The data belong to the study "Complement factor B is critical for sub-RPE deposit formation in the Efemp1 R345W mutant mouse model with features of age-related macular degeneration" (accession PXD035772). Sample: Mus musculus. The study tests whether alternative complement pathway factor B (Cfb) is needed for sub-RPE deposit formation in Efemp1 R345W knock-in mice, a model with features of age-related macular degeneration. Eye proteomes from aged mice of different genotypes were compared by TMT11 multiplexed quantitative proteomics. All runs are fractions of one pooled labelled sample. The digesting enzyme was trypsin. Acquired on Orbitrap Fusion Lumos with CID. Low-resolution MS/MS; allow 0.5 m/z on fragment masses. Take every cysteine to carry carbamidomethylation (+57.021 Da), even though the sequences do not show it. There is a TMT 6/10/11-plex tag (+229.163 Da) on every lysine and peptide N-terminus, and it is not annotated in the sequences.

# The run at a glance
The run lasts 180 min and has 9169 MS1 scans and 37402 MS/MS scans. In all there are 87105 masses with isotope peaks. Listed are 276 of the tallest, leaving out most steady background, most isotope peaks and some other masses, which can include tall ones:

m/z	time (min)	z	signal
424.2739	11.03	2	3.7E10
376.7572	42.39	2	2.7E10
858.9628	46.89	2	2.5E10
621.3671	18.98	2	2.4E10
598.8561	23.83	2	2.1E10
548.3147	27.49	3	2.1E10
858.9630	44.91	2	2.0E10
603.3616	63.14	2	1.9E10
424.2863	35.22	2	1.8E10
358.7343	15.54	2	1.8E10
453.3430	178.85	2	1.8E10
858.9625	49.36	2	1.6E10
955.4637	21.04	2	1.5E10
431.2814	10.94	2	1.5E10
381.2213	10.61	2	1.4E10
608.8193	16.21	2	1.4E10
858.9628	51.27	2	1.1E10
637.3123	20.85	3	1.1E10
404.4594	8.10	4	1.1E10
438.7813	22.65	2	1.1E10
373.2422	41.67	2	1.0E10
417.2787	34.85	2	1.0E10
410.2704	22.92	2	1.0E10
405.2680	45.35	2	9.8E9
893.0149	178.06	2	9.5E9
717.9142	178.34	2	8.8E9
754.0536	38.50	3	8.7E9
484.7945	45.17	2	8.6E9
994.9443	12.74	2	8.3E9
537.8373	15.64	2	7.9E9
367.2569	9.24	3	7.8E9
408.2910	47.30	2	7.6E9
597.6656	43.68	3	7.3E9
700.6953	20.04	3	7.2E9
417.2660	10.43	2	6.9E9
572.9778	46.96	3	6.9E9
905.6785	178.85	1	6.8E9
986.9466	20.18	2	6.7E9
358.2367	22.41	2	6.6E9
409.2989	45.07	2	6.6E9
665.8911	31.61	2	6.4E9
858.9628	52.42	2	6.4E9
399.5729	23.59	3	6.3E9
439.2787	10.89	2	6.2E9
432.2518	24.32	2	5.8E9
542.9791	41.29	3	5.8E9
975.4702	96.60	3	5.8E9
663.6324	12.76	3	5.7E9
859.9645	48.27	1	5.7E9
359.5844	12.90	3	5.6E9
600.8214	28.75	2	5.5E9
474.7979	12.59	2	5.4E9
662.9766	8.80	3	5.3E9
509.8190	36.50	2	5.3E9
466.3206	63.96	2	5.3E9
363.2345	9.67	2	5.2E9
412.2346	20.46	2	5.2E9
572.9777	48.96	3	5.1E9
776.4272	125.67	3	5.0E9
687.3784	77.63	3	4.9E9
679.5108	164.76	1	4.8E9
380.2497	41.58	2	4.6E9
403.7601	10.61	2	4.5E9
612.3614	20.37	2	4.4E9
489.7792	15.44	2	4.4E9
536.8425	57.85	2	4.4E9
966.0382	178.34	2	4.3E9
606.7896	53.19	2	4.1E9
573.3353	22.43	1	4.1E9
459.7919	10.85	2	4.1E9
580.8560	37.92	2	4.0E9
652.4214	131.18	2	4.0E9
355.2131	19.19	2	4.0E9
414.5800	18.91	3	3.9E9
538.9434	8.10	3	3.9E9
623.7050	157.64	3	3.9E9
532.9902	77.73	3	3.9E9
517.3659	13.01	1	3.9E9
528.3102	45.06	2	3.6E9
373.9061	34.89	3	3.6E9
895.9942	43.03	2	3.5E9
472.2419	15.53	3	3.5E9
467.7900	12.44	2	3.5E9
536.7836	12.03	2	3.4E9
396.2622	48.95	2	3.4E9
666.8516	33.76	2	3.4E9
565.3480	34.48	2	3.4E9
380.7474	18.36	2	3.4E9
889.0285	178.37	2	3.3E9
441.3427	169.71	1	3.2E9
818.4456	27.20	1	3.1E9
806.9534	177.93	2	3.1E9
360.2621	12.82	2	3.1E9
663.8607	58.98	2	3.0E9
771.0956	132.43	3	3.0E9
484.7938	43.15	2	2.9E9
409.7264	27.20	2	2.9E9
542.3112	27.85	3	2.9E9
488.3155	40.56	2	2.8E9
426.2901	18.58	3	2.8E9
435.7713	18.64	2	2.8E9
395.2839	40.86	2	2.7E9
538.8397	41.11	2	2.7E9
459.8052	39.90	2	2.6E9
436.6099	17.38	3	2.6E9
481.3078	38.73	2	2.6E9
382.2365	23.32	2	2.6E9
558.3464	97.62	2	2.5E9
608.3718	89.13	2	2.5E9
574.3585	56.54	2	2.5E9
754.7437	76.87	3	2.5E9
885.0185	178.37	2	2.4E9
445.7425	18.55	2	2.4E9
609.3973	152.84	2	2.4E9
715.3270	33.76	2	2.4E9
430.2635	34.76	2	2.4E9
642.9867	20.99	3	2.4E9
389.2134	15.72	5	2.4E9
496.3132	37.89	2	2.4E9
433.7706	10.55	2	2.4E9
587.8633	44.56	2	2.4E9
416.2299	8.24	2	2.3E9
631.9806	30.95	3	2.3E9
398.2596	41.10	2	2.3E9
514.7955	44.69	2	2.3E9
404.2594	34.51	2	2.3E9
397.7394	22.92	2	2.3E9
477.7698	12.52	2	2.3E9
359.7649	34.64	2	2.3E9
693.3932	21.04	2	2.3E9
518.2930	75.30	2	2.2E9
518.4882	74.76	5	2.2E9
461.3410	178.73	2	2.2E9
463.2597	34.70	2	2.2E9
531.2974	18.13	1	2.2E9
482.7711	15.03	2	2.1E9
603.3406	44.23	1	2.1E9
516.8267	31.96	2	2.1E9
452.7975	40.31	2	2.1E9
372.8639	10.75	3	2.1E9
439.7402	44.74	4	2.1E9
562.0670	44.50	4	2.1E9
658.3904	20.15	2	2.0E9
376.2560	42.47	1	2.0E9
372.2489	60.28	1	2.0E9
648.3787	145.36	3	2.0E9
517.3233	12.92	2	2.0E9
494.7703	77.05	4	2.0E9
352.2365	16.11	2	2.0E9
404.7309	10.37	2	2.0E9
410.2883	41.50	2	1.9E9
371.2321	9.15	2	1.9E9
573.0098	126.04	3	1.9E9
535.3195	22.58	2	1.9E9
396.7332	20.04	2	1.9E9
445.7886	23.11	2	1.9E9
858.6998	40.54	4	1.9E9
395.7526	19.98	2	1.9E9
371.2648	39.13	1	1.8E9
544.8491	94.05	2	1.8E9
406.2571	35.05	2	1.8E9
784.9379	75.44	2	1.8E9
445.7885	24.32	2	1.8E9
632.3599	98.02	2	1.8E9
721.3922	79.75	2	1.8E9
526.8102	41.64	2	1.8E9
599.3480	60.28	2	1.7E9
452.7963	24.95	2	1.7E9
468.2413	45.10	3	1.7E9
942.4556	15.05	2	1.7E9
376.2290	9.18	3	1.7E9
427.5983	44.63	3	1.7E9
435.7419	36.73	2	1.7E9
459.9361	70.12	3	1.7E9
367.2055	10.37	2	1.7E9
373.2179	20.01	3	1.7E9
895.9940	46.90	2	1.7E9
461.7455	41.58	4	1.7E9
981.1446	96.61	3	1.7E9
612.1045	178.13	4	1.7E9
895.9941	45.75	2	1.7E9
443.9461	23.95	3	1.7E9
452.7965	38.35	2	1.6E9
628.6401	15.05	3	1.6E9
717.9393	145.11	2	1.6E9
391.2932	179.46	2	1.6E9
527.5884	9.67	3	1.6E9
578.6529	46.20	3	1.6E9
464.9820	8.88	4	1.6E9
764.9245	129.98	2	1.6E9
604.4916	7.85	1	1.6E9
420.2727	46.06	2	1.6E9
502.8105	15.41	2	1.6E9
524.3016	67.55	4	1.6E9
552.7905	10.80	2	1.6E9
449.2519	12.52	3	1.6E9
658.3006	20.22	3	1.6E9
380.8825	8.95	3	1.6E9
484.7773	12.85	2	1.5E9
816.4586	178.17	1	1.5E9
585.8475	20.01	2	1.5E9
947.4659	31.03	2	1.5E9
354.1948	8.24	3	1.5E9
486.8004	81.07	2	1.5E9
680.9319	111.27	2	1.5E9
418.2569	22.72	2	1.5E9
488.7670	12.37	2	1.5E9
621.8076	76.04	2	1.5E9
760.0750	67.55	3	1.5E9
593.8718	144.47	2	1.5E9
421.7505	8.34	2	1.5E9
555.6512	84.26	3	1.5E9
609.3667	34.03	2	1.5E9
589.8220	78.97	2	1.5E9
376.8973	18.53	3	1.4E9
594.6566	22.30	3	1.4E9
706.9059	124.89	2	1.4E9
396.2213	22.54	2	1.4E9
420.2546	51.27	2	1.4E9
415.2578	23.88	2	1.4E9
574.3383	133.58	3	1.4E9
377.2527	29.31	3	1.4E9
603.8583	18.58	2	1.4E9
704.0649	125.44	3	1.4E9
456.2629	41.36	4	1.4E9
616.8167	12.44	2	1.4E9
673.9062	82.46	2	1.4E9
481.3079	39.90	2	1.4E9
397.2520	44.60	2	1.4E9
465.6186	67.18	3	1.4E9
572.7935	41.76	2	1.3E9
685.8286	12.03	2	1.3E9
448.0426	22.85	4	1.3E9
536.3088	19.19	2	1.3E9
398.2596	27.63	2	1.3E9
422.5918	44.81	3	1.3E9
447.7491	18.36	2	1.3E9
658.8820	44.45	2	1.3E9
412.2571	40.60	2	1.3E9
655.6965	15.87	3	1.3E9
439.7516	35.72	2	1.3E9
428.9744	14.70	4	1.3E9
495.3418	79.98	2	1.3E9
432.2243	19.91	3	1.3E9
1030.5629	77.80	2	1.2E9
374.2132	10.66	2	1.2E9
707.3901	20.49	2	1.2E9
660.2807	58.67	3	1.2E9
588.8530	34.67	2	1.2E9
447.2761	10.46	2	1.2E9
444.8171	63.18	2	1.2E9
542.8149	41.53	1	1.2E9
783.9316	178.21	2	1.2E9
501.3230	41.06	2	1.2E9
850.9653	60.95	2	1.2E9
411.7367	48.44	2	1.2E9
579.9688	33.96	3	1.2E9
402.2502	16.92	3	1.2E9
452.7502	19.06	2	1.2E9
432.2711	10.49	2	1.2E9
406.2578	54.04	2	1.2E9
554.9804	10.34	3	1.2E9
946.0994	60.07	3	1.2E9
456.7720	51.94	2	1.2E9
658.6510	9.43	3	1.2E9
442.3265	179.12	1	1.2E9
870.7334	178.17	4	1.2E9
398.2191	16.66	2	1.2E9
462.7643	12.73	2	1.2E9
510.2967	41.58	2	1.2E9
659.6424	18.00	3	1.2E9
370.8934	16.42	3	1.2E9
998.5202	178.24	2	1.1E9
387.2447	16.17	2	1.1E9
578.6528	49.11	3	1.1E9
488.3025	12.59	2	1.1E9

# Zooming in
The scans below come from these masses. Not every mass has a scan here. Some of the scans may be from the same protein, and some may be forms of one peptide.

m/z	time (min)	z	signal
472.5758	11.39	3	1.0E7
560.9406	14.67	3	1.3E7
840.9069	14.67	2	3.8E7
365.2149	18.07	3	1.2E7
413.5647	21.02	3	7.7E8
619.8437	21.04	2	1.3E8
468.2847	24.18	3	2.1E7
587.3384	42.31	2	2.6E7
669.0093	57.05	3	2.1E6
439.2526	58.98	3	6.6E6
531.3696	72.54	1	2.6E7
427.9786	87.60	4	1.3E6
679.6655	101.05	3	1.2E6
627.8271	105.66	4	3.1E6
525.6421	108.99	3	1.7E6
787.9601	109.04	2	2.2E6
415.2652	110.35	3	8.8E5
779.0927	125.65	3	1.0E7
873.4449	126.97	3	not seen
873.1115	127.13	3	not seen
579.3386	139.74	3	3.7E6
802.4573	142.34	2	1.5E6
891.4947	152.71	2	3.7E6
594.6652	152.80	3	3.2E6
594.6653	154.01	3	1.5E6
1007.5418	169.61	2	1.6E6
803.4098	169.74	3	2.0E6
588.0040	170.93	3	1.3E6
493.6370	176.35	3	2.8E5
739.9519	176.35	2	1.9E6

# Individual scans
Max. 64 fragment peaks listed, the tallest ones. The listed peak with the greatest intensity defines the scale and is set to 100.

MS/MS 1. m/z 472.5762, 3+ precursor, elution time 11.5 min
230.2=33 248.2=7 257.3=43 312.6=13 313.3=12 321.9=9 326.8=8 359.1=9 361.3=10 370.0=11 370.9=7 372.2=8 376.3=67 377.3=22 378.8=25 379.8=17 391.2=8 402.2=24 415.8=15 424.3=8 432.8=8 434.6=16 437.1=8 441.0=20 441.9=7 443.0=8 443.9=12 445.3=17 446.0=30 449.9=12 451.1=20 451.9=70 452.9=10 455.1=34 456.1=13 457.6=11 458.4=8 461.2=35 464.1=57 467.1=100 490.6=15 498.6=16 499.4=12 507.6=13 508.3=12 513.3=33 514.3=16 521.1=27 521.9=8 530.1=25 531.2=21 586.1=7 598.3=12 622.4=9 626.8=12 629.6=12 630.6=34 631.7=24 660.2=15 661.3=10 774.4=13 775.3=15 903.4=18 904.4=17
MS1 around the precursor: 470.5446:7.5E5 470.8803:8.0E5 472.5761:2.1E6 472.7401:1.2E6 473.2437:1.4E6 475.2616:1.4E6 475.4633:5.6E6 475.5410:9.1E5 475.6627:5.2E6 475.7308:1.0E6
Best match: GDEENEHK - highly likely, 90%
What each peak is:
| m/z | ion |
|---|---|
| 257.3 | y2++ |
| 321.9 | y3++ or b4-H2O++ |
| 376.3 | y1 |
| 377.3 | y1 13C |
| 378.8 | y4++ or b5-H2O++ |
| 402.2 | b2 |
| 451.9 | b6++ |
| 513.3 | y2 |
| 660.2 | b4 |
| 774.4 | b5 |
| 903.4 | b6 |

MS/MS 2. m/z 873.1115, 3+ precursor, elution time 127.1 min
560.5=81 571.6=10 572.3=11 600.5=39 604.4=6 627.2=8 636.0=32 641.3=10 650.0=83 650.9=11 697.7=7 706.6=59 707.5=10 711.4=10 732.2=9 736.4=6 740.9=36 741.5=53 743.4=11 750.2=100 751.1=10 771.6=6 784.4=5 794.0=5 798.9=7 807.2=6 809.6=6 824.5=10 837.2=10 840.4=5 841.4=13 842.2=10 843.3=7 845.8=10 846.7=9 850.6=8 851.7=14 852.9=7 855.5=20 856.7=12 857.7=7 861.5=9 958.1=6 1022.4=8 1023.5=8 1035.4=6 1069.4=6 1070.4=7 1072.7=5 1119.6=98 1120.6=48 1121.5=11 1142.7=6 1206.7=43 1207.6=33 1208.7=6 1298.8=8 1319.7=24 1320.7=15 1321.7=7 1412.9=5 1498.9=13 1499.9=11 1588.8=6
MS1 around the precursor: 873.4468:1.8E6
Best match: GGHYVLNGDGVLSPPGTYEAAGTR - almost certain, 99%
What each peak is:
| m/z | ion |
|---|---|
| 560.5 | y11++ |
| 600.5 | b10++ |
| 604.4 | y6 |
| 650.0 | b11++ |
| 706.6 | b12++ |
| 740.9 | b13-H2O++ |
| 743.4 | b5 |
| 750.2 | b13++ |
| 824.5 | y17++ |
| 850.6 | y8-H2O |
| 1022.4 | y10 |
| 1119.6 | y11 |
| 1120.6 | y11 13C |
| 1142.7 | b9 |
| 1206.7 | y12 |
| 1207.6 | y12 13C |
| 1298.8 | b11 |
| 1319.7 | y13 |
| 1320.7 | y13 13C |
| 1498.9 | b13 |
| 1499.9 | b13 13C |

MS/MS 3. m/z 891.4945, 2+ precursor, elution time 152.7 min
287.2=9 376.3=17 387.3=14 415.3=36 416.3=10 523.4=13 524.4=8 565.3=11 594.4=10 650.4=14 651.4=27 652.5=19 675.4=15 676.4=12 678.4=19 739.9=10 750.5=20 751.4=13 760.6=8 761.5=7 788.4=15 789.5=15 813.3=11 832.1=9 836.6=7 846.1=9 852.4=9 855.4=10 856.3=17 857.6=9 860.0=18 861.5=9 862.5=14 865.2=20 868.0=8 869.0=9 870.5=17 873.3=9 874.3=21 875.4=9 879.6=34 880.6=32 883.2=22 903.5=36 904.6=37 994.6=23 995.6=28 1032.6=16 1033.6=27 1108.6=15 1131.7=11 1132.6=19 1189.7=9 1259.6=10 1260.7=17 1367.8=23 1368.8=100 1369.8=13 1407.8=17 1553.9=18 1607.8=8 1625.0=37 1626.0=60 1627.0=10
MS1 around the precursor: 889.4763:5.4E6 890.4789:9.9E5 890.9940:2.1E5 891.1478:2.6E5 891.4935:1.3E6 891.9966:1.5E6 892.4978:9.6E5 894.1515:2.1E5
Best match: GQPYIDEVGAFK - almost certain, 99%
What each peak is:
| m/z | ion |
|---|---|
| 287.2 | b1 |
| 376.3 | y1 |
| 387.3 | a2 |
| 415.3 | b2 |
| 416.3 | b2 13C |
| 523.4 | y2 |
| 594.4 | y3 |
| 651.4 | y4 |
| 675.4 | b4 |
| 750.5 | y5 |
| 751.4 | y5 13C |
| 760.6 | a5 |
| 788.4 | b5 |
| 861.5 | y6-H2O |
| 879.6 | y6 |
| 903.5 | b6 |
| 994.6 | y7 |
| 1032.6 | b7 |
| 1131.7 | b8 |
| 1259.6 | b10 |
| 1367.8 | y10 |

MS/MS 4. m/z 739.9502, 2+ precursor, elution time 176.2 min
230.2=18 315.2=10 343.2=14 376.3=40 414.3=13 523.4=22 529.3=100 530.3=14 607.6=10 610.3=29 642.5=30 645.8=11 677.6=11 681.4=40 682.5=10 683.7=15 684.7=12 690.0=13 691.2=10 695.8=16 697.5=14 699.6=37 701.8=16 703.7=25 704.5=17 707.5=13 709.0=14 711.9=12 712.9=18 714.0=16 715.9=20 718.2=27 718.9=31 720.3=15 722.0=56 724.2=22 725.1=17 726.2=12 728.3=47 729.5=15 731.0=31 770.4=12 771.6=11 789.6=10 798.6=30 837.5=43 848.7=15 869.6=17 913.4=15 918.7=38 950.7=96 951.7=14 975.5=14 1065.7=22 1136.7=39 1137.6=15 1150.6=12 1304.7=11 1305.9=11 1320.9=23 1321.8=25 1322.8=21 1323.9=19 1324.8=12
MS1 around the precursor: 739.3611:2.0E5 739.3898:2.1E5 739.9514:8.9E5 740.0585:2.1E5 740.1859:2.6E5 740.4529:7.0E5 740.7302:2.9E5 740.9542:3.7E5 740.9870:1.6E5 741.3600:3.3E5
Best match: IADLGVASFK - almost certain, 99%
What each peak is:
| m/z | ion |
|---|---|
| 315.2 | a1 |
| 343.2 | b1 |
| 376.3 | y1 |
| 414.3 | b2 |
| 523.4 | y2 |
| 529.3 | b3 |
| 530.3 | b3 13C |
| 610.3 | y3 |
| 642.5 | b4 |
| 681.4 | y4 |
| 682.5 | y4 13C |
| 699.6 | b5 |
| 731.0 | prec-H2O++ |
| 798.6 | b6 |
| 837.5 | y6 |
| 869.6 | b7 |
| 950.7 | y7 |
| 951.7 | y7 13C |
| 1065.7 | y8 |
| 1136.7 | y9 |
| 1137.6 | y9 13C |

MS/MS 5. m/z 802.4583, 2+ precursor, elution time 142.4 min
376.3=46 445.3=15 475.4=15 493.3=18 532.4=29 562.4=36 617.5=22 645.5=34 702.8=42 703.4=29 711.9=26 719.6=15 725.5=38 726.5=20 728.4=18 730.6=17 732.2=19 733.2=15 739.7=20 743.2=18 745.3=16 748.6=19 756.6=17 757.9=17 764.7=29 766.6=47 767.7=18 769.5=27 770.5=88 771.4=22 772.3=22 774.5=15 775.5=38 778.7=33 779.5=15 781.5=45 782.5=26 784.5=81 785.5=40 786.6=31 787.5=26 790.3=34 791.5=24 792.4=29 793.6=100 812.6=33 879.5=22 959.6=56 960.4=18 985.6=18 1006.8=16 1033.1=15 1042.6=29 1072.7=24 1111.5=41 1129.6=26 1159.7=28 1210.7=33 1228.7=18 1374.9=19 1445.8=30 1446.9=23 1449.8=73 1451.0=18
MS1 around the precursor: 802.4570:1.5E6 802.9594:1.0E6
Best match: SQSLFSYSVK - almost certain, 99%
What each peak is:
| m/z | ion |
|---|---|
| 376.3 | y1 |
| 445.3 | b2 |
| 475.4 | y2 |
| 532.4 | b3 |
| 562.4 | y3 |
| 617.5 | a4 |
| 645.5 | b4 |
| 725.5 | y4 |
| 726.5 | y4 13C |
| 774.5 | b5-H2O |
| 775.5 | b5-NH3 |
| 792.4 | b5 |
| 793.6 | prec-H2O++ |
| 812.6 | y5 |
| 879.5 | b6 |
| 959.6 | y6 |
| 960.4 | y6 13C |
| 1042.6 | b7 |
| 1072.7 | y7 |
| 1129.6 | b8 |
| 1159.7 | y8 |
| 1210.7 | b9-H2O |
| 1228.7 | b9 |

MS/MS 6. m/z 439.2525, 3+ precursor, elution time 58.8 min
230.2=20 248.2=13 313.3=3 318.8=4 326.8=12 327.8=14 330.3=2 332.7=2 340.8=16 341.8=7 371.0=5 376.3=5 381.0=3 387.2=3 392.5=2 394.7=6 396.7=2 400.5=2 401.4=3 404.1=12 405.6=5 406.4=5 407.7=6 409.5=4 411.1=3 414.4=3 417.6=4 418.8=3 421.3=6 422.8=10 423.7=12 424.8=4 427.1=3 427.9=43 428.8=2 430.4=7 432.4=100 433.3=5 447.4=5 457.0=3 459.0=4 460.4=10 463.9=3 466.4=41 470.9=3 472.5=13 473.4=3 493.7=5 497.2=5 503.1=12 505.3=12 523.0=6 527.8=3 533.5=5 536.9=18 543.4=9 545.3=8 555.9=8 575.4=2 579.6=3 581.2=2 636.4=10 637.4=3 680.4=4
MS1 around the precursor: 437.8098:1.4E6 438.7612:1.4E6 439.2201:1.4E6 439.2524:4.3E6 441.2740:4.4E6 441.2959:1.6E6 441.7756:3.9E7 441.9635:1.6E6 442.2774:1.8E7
Best match: LEAHMEK - highly likely, 90%
What each peak is:
| m/z | ion |
|---|---|
| 340.8 | b4++ |
| 376.3 | y1 |
| 422.8 | y5++ |
| 472.5 | b2 |
| 473.4 | b2 13C |
| 505.3 | y2 |
| 543.4 | b3 |
| 636.4 | y3 |
| 637.4 | y3 13C |
| 680.4 | b4 |

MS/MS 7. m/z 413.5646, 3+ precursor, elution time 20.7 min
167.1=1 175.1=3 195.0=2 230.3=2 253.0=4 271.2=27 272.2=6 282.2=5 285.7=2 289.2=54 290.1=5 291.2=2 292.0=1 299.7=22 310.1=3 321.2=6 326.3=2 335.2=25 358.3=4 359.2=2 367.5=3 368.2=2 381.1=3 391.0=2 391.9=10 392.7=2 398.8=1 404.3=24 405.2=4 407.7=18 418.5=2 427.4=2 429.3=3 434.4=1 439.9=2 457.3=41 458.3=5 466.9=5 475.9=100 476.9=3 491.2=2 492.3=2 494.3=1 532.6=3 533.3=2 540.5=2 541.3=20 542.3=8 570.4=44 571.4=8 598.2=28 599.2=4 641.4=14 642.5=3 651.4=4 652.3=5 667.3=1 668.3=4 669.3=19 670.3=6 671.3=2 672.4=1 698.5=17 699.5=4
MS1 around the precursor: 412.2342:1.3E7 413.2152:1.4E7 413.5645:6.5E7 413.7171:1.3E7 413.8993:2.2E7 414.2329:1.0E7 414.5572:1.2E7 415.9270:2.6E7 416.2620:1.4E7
Best match: AGVLAGHDNR - almost certain, 99%
What each peak is:
| m/z | ion |
|---|---|
| 175.1 | y1 |
| 271.2 | y2-H2O or y4++ |
| 289.2 | y2 |
| 299.7 | y5++ |
| 321.2 | b5++ |
| 335.2 | y6++ |
| 358.3 | b2 |
| 391.9 | y7++ |
| 404.3 | y3 |
| 405.2 | y3 13C |
| 407.7 | prec-H2O+++ |
| 429.3 | a3 |
| 457.3 | b3 |
| 458.3 | b3 13C |
| 475.9 | b8++ |
| 541.3 | y4 |
| 542.3 | y4 13C |
| 570.4 | b4 |
| 571.4 | b4 13C |
| 598.2 | y5 |
| 599.2 | y5 13C |
| 641.4 | b5 |
| 642.5 | b5 13C |
| 669.3 | y6 |
| 670.3 | y6 13C |
| 698.5 | b6 |
| 699.5 | b6 13C |

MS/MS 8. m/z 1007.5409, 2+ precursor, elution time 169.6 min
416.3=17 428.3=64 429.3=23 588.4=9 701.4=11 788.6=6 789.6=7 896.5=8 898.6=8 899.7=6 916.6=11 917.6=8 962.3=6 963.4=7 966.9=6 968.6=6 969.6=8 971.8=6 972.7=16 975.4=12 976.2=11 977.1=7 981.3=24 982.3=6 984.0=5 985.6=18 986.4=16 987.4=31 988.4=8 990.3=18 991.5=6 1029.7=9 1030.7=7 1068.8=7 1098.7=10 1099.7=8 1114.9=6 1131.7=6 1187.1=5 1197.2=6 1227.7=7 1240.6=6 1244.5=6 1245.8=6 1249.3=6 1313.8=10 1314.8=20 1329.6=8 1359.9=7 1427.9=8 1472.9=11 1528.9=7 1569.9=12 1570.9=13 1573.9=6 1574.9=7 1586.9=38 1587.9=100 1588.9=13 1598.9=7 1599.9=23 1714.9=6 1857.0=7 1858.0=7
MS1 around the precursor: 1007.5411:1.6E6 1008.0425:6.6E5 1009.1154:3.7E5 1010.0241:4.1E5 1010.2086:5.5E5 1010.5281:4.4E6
Best match: ADATLSQITNNIDPVGR - almost certain, 99%
What each peak is:
| m/z | ion |
|---|---|
| 416.3 | b2 |
| 428.3 | y4 |
| 429.3 | y4 13C |
| 588.4 | b4 |
| 701.4 | b5 |
| 788.6 | b6 |
| 898.6 | b7-H2O |
| 916.6 | b7 |
| 917.6 | b7 13C |
| 968.6 | y9-NH3 |
| 985.6 | y9 |
| 1029.7 | b8 |
| 1030.7 | b8 13C |
| 1098.7 | y10 |
| 1099.7 | y10 13C |
| 1227.7 | b10-NH3 |
| 1313.8 | y12 |
| 1569.9 | b13-NH3 |
| 1570.9 | b13-NH3 13C |
| 1586.9 | b13 |
| 1598.9 | y15 |

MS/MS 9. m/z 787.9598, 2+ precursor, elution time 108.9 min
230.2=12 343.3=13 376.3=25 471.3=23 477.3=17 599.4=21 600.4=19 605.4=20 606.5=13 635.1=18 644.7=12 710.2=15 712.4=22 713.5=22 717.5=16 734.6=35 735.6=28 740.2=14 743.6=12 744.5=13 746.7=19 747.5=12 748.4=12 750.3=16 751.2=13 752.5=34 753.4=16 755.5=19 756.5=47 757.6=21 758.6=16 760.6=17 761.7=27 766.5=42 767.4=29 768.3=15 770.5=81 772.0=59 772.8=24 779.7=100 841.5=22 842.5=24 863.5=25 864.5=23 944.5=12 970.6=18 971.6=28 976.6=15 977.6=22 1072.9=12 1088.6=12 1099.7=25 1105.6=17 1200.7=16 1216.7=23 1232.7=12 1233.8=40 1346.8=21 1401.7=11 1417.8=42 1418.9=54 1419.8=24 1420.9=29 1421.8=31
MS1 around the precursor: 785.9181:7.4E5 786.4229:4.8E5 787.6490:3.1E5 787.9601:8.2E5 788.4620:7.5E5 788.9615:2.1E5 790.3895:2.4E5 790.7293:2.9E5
Best match: LQQLEEQTK - almost certain, 99%
What each peak is:
| m/z | ion |
|---|---|
| 343.3 | b1 |
| 376.3 | y1 |
| 471.3 | b2 |
| 477.3 | y2 |
| 599.4 | b3 |
| 605.4 | y3 |
| 712.4 | b4 |
| 717.5 | y4-NH3 |
| 734.6 | y4 |
| 841.5 | b5 |
| 863.5 | y5 |
| 970.6 | b6 |
| 976.6 | y6 |
| 1232.7 | y8 |

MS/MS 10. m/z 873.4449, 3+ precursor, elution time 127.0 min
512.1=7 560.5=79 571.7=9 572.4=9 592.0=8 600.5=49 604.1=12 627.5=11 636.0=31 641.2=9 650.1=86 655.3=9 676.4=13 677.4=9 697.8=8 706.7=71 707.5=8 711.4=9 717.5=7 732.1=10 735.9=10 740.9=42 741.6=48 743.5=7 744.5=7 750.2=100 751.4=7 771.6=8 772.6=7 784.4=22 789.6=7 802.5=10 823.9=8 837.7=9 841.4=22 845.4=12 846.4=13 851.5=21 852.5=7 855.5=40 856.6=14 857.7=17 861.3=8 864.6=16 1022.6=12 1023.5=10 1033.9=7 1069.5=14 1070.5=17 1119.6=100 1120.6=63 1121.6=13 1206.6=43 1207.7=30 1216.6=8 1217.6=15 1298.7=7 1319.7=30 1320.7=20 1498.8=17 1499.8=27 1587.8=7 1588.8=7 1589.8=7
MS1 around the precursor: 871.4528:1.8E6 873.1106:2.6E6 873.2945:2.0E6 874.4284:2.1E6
Best match: GGHYVLNGDGVLSPPGTYEAAGTR isolated at M+1 - highly likely, 90%
What each peak is:
| m/z | ion |
|---|---|
| 512.1 | y10++ |
| 560.5 | y11++ |
| 571.7 | b9++ |
| 600.5 | b10++ |
| 604.1 | y12++ or y6 |
| 650.1 | b11++ |
| 706.7 | b12++ |
| 740.9 | b13-H2O++ |
| 743.5 | b5 |
| 750.2 | b13++ |
| 789.6 | b14-H2O++ |
| 1022.6 | y10 |
| 1023.5 | y10 13C |
| 1069.5 | y21++ |
| 1119.6 | y11 |
| 1120.6 | y11 13C |
| 1206.6 | y12 |
| 1207.7 | y12 13C |
| 1298.7 | b11 |
| 1319.7 | y13 |
| 1320.7 | y13 13C |
| 1498.8 | b13 |

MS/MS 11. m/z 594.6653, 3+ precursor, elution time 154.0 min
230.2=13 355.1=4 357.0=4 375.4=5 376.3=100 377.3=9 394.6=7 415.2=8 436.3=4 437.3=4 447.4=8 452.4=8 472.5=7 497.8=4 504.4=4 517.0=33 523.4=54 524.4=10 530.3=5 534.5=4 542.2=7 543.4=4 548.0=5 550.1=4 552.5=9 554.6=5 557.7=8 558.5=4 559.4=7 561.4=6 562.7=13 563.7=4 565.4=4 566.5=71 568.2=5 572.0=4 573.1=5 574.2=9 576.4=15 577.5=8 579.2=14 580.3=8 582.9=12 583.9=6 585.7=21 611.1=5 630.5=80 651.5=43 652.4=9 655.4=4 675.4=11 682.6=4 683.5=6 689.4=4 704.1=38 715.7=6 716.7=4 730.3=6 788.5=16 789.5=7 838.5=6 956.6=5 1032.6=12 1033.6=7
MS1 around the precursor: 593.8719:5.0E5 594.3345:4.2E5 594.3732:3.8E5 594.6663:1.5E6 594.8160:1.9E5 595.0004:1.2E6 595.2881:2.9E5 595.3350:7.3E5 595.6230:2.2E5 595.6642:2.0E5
The same neutral mass as scan 3, in a different charge state. Shared peaks include scan 3's b2, b4, b5, b7, y1, y2 and y4.
Best match: GQPYIDEVGAFK - almost certain, 99%
What each peak is:
| m/z | ion |
|---|---|
| 376.3 | y1 |
| 377.3 | y1 13C |
| 415.2 | b2 |
| 452.4 | b6++ |
| 497.8 | y7++ |
| 517.0 | b7++ |
| 523.4 | y2 |
| 524.4 | y2 13C |
| 566.5 | b8++ |
| 576.4 | y3-H2O |
| 630.5 | b10++ |
| 651.5 | y4 |
| 652.4 | y4 13C |
| 675.4 | b4 |
| 704.1 | b11++ |
| 788.5 | b5 |
| 789.5 | b5 13C |
| 1032.6 | b7 |
| 1033.6 | b7 13C |

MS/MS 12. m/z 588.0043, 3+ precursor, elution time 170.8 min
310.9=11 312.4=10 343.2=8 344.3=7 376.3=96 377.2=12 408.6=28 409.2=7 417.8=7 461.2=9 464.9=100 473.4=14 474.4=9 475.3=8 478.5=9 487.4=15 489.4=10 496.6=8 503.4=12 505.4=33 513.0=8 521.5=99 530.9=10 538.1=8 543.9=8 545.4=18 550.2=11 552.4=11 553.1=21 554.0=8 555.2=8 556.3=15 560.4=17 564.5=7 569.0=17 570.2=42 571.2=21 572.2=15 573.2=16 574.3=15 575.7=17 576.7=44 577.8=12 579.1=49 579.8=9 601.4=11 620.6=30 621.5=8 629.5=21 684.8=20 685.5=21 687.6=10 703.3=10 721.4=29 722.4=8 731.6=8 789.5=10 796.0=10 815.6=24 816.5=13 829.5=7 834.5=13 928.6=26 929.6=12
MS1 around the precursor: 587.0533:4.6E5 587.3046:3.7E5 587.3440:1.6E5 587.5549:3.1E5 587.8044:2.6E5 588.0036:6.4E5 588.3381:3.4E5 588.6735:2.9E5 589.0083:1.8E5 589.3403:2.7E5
Best match: NLQETLIDTEK - almost certain, 99%
What each peak is:
| m/z | ion |
|---|---|
| 376.3 | y1 |
| 377.2 | y1 13C |
| 417.8 | y5++ |
| 464.9 | b6++ |
| 505.4 | y2 |
| 521.5 | b7++ |
| 570.2 | b8-H2O++ |
| 579.1 | b8++ |
| 620.6 | b9-H2O++ |
| 629.5 | b9++ |
| 721.4 | y4 |
| 722.4 | y4 13C |
| 815.6 | b5 |
| 816.5 | b5 13C |
| 834.5 | y5 |
| 928.6 | b6 |
| 929.6 | b6 13C |

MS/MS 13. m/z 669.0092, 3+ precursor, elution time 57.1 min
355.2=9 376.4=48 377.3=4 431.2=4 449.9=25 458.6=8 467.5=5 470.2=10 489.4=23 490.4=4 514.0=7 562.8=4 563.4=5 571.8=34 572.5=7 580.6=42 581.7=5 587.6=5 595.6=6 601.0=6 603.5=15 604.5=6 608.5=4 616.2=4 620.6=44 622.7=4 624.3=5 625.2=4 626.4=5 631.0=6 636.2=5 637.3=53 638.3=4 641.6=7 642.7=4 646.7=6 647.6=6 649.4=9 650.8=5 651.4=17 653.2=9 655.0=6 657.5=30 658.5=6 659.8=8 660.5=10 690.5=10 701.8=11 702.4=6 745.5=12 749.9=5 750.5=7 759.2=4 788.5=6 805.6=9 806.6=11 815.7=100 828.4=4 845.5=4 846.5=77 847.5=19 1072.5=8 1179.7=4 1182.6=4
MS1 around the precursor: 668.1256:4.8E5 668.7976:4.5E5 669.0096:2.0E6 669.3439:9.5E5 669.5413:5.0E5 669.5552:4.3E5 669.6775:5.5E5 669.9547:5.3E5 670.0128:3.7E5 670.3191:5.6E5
Best match: QEEETPEQDSNLK - almost certain, 99%
What each peak is:
| m/z | ion |
|---|---|
| 376.4 | y1 |
| 377.3 | y1 13C |
| 467.5 | y6++ |
| 470.2 | b2-NH3 |
| 489.4 | y2 |
| 490.4 | y2 13C |
| 580.6 | y8++ |
| 601.0 | b8++ |
| 603.5 | y3 |
| 604.5 | y3 13C |
| 631.0 | y9++ |
| 649.4 | b9-H2O++ |
| 690.5 | y4 |
| 701.8 | b10++ |
| 745.5 | b4 |
| 788.5 | y5-NH3 |
| 805.6 | y5 |
| 806.6 | b12-H2O++ |
| 815.7 | b12++ |
| 828.4 | b5-H2O |
| 846.5 | b5 |
| 847.5 | b5 13C |
| 1072.5 | b7 |
| 1182.6 | b8-H2O |

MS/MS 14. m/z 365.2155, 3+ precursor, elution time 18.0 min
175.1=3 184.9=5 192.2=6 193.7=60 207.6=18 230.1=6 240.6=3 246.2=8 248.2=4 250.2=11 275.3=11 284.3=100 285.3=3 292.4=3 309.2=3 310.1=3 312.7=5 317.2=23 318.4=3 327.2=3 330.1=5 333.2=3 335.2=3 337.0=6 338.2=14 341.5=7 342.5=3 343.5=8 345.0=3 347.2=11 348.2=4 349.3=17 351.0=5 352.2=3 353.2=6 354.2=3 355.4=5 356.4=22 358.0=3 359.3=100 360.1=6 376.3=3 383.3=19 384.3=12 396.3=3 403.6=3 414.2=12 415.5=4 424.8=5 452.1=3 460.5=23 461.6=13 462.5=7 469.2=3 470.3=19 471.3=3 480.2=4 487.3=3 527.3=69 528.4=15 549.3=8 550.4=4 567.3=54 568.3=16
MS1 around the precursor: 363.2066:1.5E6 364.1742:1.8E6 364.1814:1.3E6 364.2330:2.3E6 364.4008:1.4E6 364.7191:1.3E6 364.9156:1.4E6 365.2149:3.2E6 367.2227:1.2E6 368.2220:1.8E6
Best match: SPLPSHAR - almost certain, 99%
What each peak is:
| m/z | ion |
|---|---|
| 175.1 | y1 |
| 246.2 | y2 |
| 275.3 | y5-H2O++ |
| 284.3 | y5++ |
| 317.2 | b1 |
| 347.2 | b5-H2O++ |
| 356.4 | b5++ |
| 359.3 | prec-H2O+++ |
| 383.3 | y3 |
| 414.2 | b2 |
| 460.5 | b7++ |
| 470.3 | y4 |
| 471.3 | y4 13C |
| 527.3 | b3 |
| 528.4 | b3 13C |
| 549.3 | y5-H2O |
| 550.4 | y5-H2O 13C |
| 567.3 | y5 |
| 568.3 | y5 13C |

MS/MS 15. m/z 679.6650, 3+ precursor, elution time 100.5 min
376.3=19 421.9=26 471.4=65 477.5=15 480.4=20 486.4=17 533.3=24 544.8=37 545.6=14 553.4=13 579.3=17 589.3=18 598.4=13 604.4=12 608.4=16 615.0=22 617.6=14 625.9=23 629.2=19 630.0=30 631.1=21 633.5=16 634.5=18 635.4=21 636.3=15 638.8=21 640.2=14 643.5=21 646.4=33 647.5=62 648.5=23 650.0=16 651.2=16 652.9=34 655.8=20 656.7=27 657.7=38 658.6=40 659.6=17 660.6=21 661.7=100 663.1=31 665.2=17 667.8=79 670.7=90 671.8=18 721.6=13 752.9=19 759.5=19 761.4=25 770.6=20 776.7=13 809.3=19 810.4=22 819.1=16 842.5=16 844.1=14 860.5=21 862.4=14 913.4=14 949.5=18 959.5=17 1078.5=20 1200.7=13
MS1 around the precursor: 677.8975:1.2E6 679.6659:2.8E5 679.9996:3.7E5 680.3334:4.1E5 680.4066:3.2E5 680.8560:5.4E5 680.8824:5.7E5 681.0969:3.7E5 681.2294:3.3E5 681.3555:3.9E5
Best match: AEESLTVESTDLNDER - highly likely, 90%
What each peak is:
| m/z | ion |
|---|---|
| 533.3 | y4 |
| 544.8 | b8++ |
| 589.3 | y10++ |
| 630.0 | b10-H2O++ |
| 638.8 | b10++ |
| 640.2 | y11++ |
| 646.4 | y5 or b4 |
| 752.9 | b12++ |
| 759.5 | b5 |
| 761.4 | y6 |
| 842.5 | b6-H2O |
| 860.5 | b6 |
| 862.4 | y7 |
| 949.5 | y8 |
| 959.5 | b7 |
| 1078.5 | y9 |

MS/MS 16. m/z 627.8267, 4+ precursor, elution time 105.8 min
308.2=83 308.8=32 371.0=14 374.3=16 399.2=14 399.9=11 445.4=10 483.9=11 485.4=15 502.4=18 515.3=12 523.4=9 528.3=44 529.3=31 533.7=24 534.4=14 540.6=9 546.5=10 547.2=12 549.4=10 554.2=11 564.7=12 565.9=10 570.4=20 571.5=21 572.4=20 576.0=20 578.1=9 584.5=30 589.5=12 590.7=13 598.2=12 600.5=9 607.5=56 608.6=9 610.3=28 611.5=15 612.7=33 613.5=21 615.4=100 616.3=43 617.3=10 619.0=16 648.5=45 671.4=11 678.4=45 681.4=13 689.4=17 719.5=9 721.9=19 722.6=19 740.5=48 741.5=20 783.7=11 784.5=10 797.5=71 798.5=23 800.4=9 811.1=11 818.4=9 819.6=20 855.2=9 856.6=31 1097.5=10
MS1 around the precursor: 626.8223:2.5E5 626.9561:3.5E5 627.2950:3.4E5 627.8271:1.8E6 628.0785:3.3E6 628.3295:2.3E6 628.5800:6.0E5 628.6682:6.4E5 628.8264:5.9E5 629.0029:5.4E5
Best match: no peptide assigned

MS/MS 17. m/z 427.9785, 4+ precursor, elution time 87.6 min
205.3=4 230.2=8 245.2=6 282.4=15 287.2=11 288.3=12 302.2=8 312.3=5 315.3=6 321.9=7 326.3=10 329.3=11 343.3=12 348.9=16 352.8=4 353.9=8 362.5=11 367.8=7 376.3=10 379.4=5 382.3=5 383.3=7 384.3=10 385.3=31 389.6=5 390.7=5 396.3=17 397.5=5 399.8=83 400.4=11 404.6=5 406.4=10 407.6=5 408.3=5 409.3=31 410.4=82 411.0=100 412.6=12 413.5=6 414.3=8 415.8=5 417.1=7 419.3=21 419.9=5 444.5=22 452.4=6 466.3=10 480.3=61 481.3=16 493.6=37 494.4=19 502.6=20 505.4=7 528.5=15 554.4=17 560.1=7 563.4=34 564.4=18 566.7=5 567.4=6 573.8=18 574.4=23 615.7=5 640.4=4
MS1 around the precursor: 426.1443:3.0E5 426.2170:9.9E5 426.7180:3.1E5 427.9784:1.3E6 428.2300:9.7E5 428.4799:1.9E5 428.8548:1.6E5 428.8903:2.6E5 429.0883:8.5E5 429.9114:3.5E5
Best match: IHPFYVCPGPHR - almost certain, 99%
What each peak is:
| m/z | ion |
|---|---|
| 282.4 | y5++ |
| 312.3 | y2 |
| 315.3 | a1 |
| 343.3 | b1 |
| 409.3 | y3 |
| 444.5 | b5++ |
| 452.4 | a2 |
| 466.3 | y4 |
| 480.3 | b2 |
| 481.3 | b2 13C |
| 493.6 | y8++ or b6++ |
| 563.4 | y5 |
| 573.8 | b7++ |

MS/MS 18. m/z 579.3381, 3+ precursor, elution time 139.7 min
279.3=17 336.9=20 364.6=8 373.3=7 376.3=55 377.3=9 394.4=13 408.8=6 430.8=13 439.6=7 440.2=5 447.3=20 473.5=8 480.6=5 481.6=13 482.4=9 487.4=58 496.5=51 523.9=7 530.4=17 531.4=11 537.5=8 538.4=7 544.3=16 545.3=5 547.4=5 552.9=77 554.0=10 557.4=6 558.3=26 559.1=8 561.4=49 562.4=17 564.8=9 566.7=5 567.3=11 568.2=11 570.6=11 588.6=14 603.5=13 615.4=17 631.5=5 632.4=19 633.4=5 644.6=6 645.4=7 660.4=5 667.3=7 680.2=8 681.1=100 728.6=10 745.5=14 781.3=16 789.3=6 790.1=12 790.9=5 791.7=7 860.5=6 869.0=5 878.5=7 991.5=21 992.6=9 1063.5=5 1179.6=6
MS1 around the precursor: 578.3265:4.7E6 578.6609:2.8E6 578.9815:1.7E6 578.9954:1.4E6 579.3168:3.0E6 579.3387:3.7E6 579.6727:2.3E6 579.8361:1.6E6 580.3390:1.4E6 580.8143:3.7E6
Best match: TLAM(ox)DTILANAK - almost certain, 99%
What each peak is:
| m/z | ion |
|---|---|
| 373.3 | y5++ |
| 376.3 | y1 |
| 377.3 | y1 13C |
| 430.8 | b6-H2O++ |
| 447.3 | y2 |
| 480.6 | y7++ |
| 487.4 | a3 |
| 496.5 | b7++ |
| 552.9 | b8++ |
| 561.4 | y3 |
| 562.4 | y3 13C |
| 588.6 | b9++ |
| 615.4 | y4-NH3 |
| 632.4 | y4 |
| 633.4 | y4 13C |
| 681.1 | b11++ |
| 728.6 | y5-NH3 |
| 745.5 | y5 |
| 860.5 | b6-H2O |
| 878.5 | b6 |
| 991.5 | b7 |
| 992.6 | b7 13C |

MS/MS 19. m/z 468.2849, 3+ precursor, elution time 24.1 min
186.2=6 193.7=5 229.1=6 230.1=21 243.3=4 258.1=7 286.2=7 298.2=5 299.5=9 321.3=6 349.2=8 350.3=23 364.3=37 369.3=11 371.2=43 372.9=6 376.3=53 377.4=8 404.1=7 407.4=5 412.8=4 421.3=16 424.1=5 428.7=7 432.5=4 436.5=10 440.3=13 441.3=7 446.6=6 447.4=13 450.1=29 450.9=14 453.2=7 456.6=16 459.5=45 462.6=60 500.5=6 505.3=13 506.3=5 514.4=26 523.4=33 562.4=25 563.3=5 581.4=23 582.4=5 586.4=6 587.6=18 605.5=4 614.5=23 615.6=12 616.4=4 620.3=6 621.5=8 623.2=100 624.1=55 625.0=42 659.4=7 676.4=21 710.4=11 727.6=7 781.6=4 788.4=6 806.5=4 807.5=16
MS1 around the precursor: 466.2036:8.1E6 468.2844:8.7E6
Best match: RVIENGEK - almost certain, 99%
What each peak is:
| m/z | ion |
|---|---|
| 364.3 | b4++ |
| 376.3 | y1 |
| 377.4 | y1 13C |
| 421.3 | b5++ |
| 450.1 | b6++ |
| 459.5 | y6++ |
| 462.6 | prec-H2O+++ |
| 505.3 | y2 |
| 506.3 | y2 13C |
| 514.4 | b7++ |
| 562.4 | y3 |
| 563.3 | y3 13C |
| 581.4 | b3-NH3 |
| 582.4 | b3-NH3 13C |
| 676.4 | y4 |
| 727.6 | b4 |

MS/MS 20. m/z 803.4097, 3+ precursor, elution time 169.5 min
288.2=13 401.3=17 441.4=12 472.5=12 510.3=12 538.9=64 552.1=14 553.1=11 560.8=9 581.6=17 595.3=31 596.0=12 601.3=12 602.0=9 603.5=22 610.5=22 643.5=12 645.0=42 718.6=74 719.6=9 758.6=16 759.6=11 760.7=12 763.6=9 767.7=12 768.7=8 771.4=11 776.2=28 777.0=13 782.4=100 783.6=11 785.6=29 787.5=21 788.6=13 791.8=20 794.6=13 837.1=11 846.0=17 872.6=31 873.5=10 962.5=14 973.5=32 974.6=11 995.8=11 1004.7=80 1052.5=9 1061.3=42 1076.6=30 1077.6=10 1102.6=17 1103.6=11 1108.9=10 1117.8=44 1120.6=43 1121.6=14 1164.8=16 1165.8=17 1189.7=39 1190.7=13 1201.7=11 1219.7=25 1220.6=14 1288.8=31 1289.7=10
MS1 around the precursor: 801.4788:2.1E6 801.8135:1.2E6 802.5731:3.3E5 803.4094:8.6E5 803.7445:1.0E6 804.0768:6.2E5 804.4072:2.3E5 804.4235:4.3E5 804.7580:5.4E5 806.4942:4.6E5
Best match: M(diox)LLDPMGGIVM(ox)TNDGNAILR - about even, 55%; alternatively MLLDPM(diox)GGIVM(ox)TNDGNAILR - less likely, 35%
Same sequence; the site is what is uncertain.
What each peak is under the best match:
| m/z | ion |
|---|---|
| 288.2 | y2 |
| 401.3 | y3 |
| 472.5 | y4 |
| 538.9 | b8++ |
| 560.8 | y10++ |
| 595.3 | b9++ |
| 610.5 | y11++ |
| 643.5 | y6 |
| 645.0 | b10++ |
| 718.6 | b11++ |
| 758.6 | y7 |
| 872.6 | y8 |
| 873.5 | y8 13C |
| 962.5 | b6 |
| 973.5 | y9 |
| 974.6 | y9 13C |
| 1004.7 | b17++ |
| 1061.3 | b18++ |
| 1076.6 | b8 |
| 1077.6 | b8 13C |
| 1108.9 | b19-H2O++ |
| 1117.8 | b19++ |
| 1120.6 | y10 |
| 1121.6 | y10 13C |
| 1189.7 | b9 |
| 1190.7 | b9 13C |
| 1201.7 | y11-H2O |
| 1219.7 | y11 |
| 1220.6 | y11 13C |
| 1288.8 | b10 |
| 1289.7 | b10 13C |

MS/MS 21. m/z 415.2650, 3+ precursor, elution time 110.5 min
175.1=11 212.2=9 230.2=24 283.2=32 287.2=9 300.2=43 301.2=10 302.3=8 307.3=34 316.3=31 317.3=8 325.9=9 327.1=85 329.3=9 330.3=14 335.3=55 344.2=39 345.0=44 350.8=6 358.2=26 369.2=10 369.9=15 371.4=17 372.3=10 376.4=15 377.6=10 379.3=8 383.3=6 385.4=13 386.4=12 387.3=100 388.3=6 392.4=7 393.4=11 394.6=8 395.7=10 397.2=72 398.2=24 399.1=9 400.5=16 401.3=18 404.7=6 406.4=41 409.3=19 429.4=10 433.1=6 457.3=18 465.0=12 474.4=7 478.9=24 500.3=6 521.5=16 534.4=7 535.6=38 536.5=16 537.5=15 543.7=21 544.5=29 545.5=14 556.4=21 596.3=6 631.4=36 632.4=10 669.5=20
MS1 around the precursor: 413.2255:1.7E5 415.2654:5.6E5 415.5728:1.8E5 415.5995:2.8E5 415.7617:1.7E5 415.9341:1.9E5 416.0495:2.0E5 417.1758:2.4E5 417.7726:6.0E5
Best match: NLRPFVLR - almost certain, 99%
What each peak is:
| m/z | ion |
|---|---|
| 175.1 | y1 |
| 307.3 | b3++ |
| 316.3 | y5++ or a1 |
| 344.2 | b1 |
| 387.3 | y3 |
| 388.3 | y3 13C |
| 429.4 | b5++ or a2 |
| 457.3 | b2 |
| 478.9 | b6++ |
| 534.4 | y4 |
| 535.6 | b7++ |
| 596.3 | b3-NH3 |
| 631.4 | y5 |
| 632.4 | y5 13C |

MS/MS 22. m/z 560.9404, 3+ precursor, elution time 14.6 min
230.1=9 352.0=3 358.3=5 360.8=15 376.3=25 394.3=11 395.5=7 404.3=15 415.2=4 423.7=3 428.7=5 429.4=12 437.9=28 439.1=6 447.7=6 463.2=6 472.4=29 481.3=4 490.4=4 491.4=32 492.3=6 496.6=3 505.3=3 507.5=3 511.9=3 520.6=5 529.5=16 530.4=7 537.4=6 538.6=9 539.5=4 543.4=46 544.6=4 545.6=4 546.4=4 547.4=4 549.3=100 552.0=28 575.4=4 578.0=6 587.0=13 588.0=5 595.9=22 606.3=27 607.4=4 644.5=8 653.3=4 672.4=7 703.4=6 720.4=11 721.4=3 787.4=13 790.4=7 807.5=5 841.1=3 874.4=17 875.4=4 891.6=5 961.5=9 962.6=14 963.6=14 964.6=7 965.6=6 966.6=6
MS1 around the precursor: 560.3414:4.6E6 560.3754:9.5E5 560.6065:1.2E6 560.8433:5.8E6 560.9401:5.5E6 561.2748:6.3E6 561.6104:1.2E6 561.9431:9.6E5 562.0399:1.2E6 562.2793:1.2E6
Best match: QAENDSSNDDK - almost certain, 99%
What each peak is:
| m/z | ion |
|---|---|
| 360.8 | y4++ |
| 376.3 | y1 |
| 394.3 | b5++ |
| 404.3 | y5++ |
| 429.4 | b2 |
| 437.9 | b6++ |
| 447.7 | y6++ |
| 472.4 | b7-H2O++ |
| 481.3 | b7++ |
| 491.4 | y2 |
| 492.3 | y2 13C |
| 505.3 | y7++ |
| 529.5 | b8-H2O++ |
| 538.6 | b8++ |
| 587.0 | b9-H2O++ |
| 595.9 | b9++ |
| 606.3 | y3 |
| 607.4 | y3 13C |
| 672.4 | b4 |
| 703.4 | y4-NH3 |
| 720.4 | y4 |
| 721.4 | y4 13C |
| 787.4 | b5 |
| 807.5 | y5 |
| 874.4 | b6 |
| 875.4 | b6 13C |
| 961.5 | b7 |

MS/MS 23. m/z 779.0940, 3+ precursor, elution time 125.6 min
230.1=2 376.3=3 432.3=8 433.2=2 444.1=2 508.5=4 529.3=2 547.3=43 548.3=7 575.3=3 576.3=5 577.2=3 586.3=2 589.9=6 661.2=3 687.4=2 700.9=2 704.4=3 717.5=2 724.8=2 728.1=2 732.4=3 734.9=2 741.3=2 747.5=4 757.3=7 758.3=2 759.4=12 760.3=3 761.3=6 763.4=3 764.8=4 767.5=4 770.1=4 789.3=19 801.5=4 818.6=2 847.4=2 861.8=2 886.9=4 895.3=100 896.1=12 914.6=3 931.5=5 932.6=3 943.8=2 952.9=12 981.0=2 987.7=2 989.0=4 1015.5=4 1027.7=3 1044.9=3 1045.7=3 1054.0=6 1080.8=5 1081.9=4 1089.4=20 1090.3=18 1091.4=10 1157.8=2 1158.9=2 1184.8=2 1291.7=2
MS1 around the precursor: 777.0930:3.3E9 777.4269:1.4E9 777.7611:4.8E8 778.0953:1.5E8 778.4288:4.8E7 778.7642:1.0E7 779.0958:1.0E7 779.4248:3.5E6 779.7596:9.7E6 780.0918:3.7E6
Best match: SDDPDQQYLILNTARK - almost certain, 99%
What each peak is:
| m/z | ion |
|---|---|
| 376.3 | y1 |
| 432.3 | b2 |
| 433.2 | b2 13C |
| 547.3 | b3 |
| 548.3 | b3 13C |
| 589.9 | b8++ |
| 661.2 | y9++ |
| 741.3 | b5-H2O |
| 759.4 | b5 |
| 760.3 | b5 13C |
| 789.3 | y11++ |
| 818.6 | y5 |
| 895.3 | y13++ |
| 914.6 | y6-NH3 |
| 952.9 | y14++ |
| 1015.5 | b7 |
| 1027.7 | y7-NH3 |
| 1157.8 | y8 |
| 1291.7 | b9 |

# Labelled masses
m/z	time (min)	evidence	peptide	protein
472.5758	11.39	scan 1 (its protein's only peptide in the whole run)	GDEENEHK	Trpm1 (rests on one peptide)
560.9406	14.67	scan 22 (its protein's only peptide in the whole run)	QAENDSSNDDK	Srrt (rests on one peptide)
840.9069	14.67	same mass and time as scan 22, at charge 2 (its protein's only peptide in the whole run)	QAENDSSNDDK	Srrt (rests on one peptide)
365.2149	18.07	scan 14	SPLPSHAR	Mbp
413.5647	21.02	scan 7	AGVLAGHDNR	Gnb1 (or a close relative)
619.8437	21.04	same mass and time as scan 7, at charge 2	AGVLAGHDNR	Gnb1 (or a close relative)
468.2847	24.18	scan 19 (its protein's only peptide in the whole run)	RVIENGEK	Arhgap12 (rests on one peptide)
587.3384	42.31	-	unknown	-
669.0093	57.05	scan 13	QEEETPEQDSNLK	Scaf11
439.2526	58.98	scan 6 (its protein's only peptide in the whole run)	LEAHMEK	Hook1 (rests on one peptide)
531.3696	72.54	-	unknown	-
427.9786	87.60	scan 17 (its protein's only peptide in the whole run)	IHPFYVCPGPHR	Brip1os (rests on one peptide)
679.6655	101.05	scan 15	AEESLTVESTDLNDER	Scaf11
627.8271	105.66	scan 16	unknown	-
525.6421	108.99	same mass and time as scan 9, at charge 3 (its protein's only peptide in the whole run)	LQQLEEQTK	Bin3 (rests on one peptide)
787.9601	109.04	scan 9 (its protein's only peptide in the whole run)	LQQLEEQTK	Bin3 (rests on one peptide)
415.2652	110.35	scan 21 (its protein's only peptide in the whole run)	NLRPFVLR	Plscr4 (rests on one peptide)
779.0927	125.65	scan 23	SDDPDQQYLILNTARK	Vps35
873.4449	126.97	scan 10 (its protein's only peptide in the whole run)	GGHYVLNGDGVLSPPGTYEAAGTR isolated at M+1	Adamtsl5 (rests on one peptide)
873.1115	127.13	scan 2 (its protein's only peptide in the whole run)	GGHYVLNGDGVLSPPGTYEAAGTR	Adamtsl5 (rests on one peptide)
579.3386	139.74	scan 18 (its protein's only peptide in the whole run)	TLAM(ox)DTILANAK	Gnpda2 (rests on one peptide)
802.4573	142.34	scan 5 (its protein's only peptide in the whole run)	SQSLFSYSVK	Apcs (rests on one peptide)
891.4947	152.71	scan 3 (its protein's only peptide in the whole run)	GQPYIDEVGAFK	Mpz (rests on one peptide)
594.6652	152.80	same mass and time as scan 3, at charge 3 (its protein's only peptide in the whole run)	GQPYIDEVGAFK	Mpz (rests on one peptide)
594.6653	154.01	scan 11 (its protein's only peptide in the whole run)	GQPYIDEVGAFK	Mpz (rests on one peptide)
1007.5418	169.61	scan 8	ADATLSQITNNIDPVGR	Gnb1
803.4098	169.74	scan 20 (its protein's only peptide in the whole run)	M(diox)LLDPMGGIVM(ox)TNDGNAILR (site uncertain)	Cct3 (rests on one peptide)
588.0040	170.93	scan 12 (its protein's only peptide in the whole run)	NLQETLIDTEK	Cep85l (rests on one peptide)
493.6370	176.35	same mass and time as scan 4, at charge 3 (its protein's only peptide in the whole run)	IADLGVASFK	Ripk1 (rests on one peptide)
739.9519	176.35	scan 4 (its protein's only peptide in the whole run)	IADLGVASFK	Ripk1 (rests on one peptide)

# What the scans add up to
- Scans 7 and 8: 2 peptides of Guanine nucleotide-binding protein G(I)/G(S)/G(T) subunit beta-1 (Gnb1, P62874). These scans cover residues 26-42 and 305-314 of its 340 residues. 1 of the peptides could also come from a close relative.
- Scans 13 and 15: 2 peptides of MKIAA3013 protein (Scaf11, Q6ZPE9). These scans cover residues 596-611 and 1217-1229 of its 1461 residues.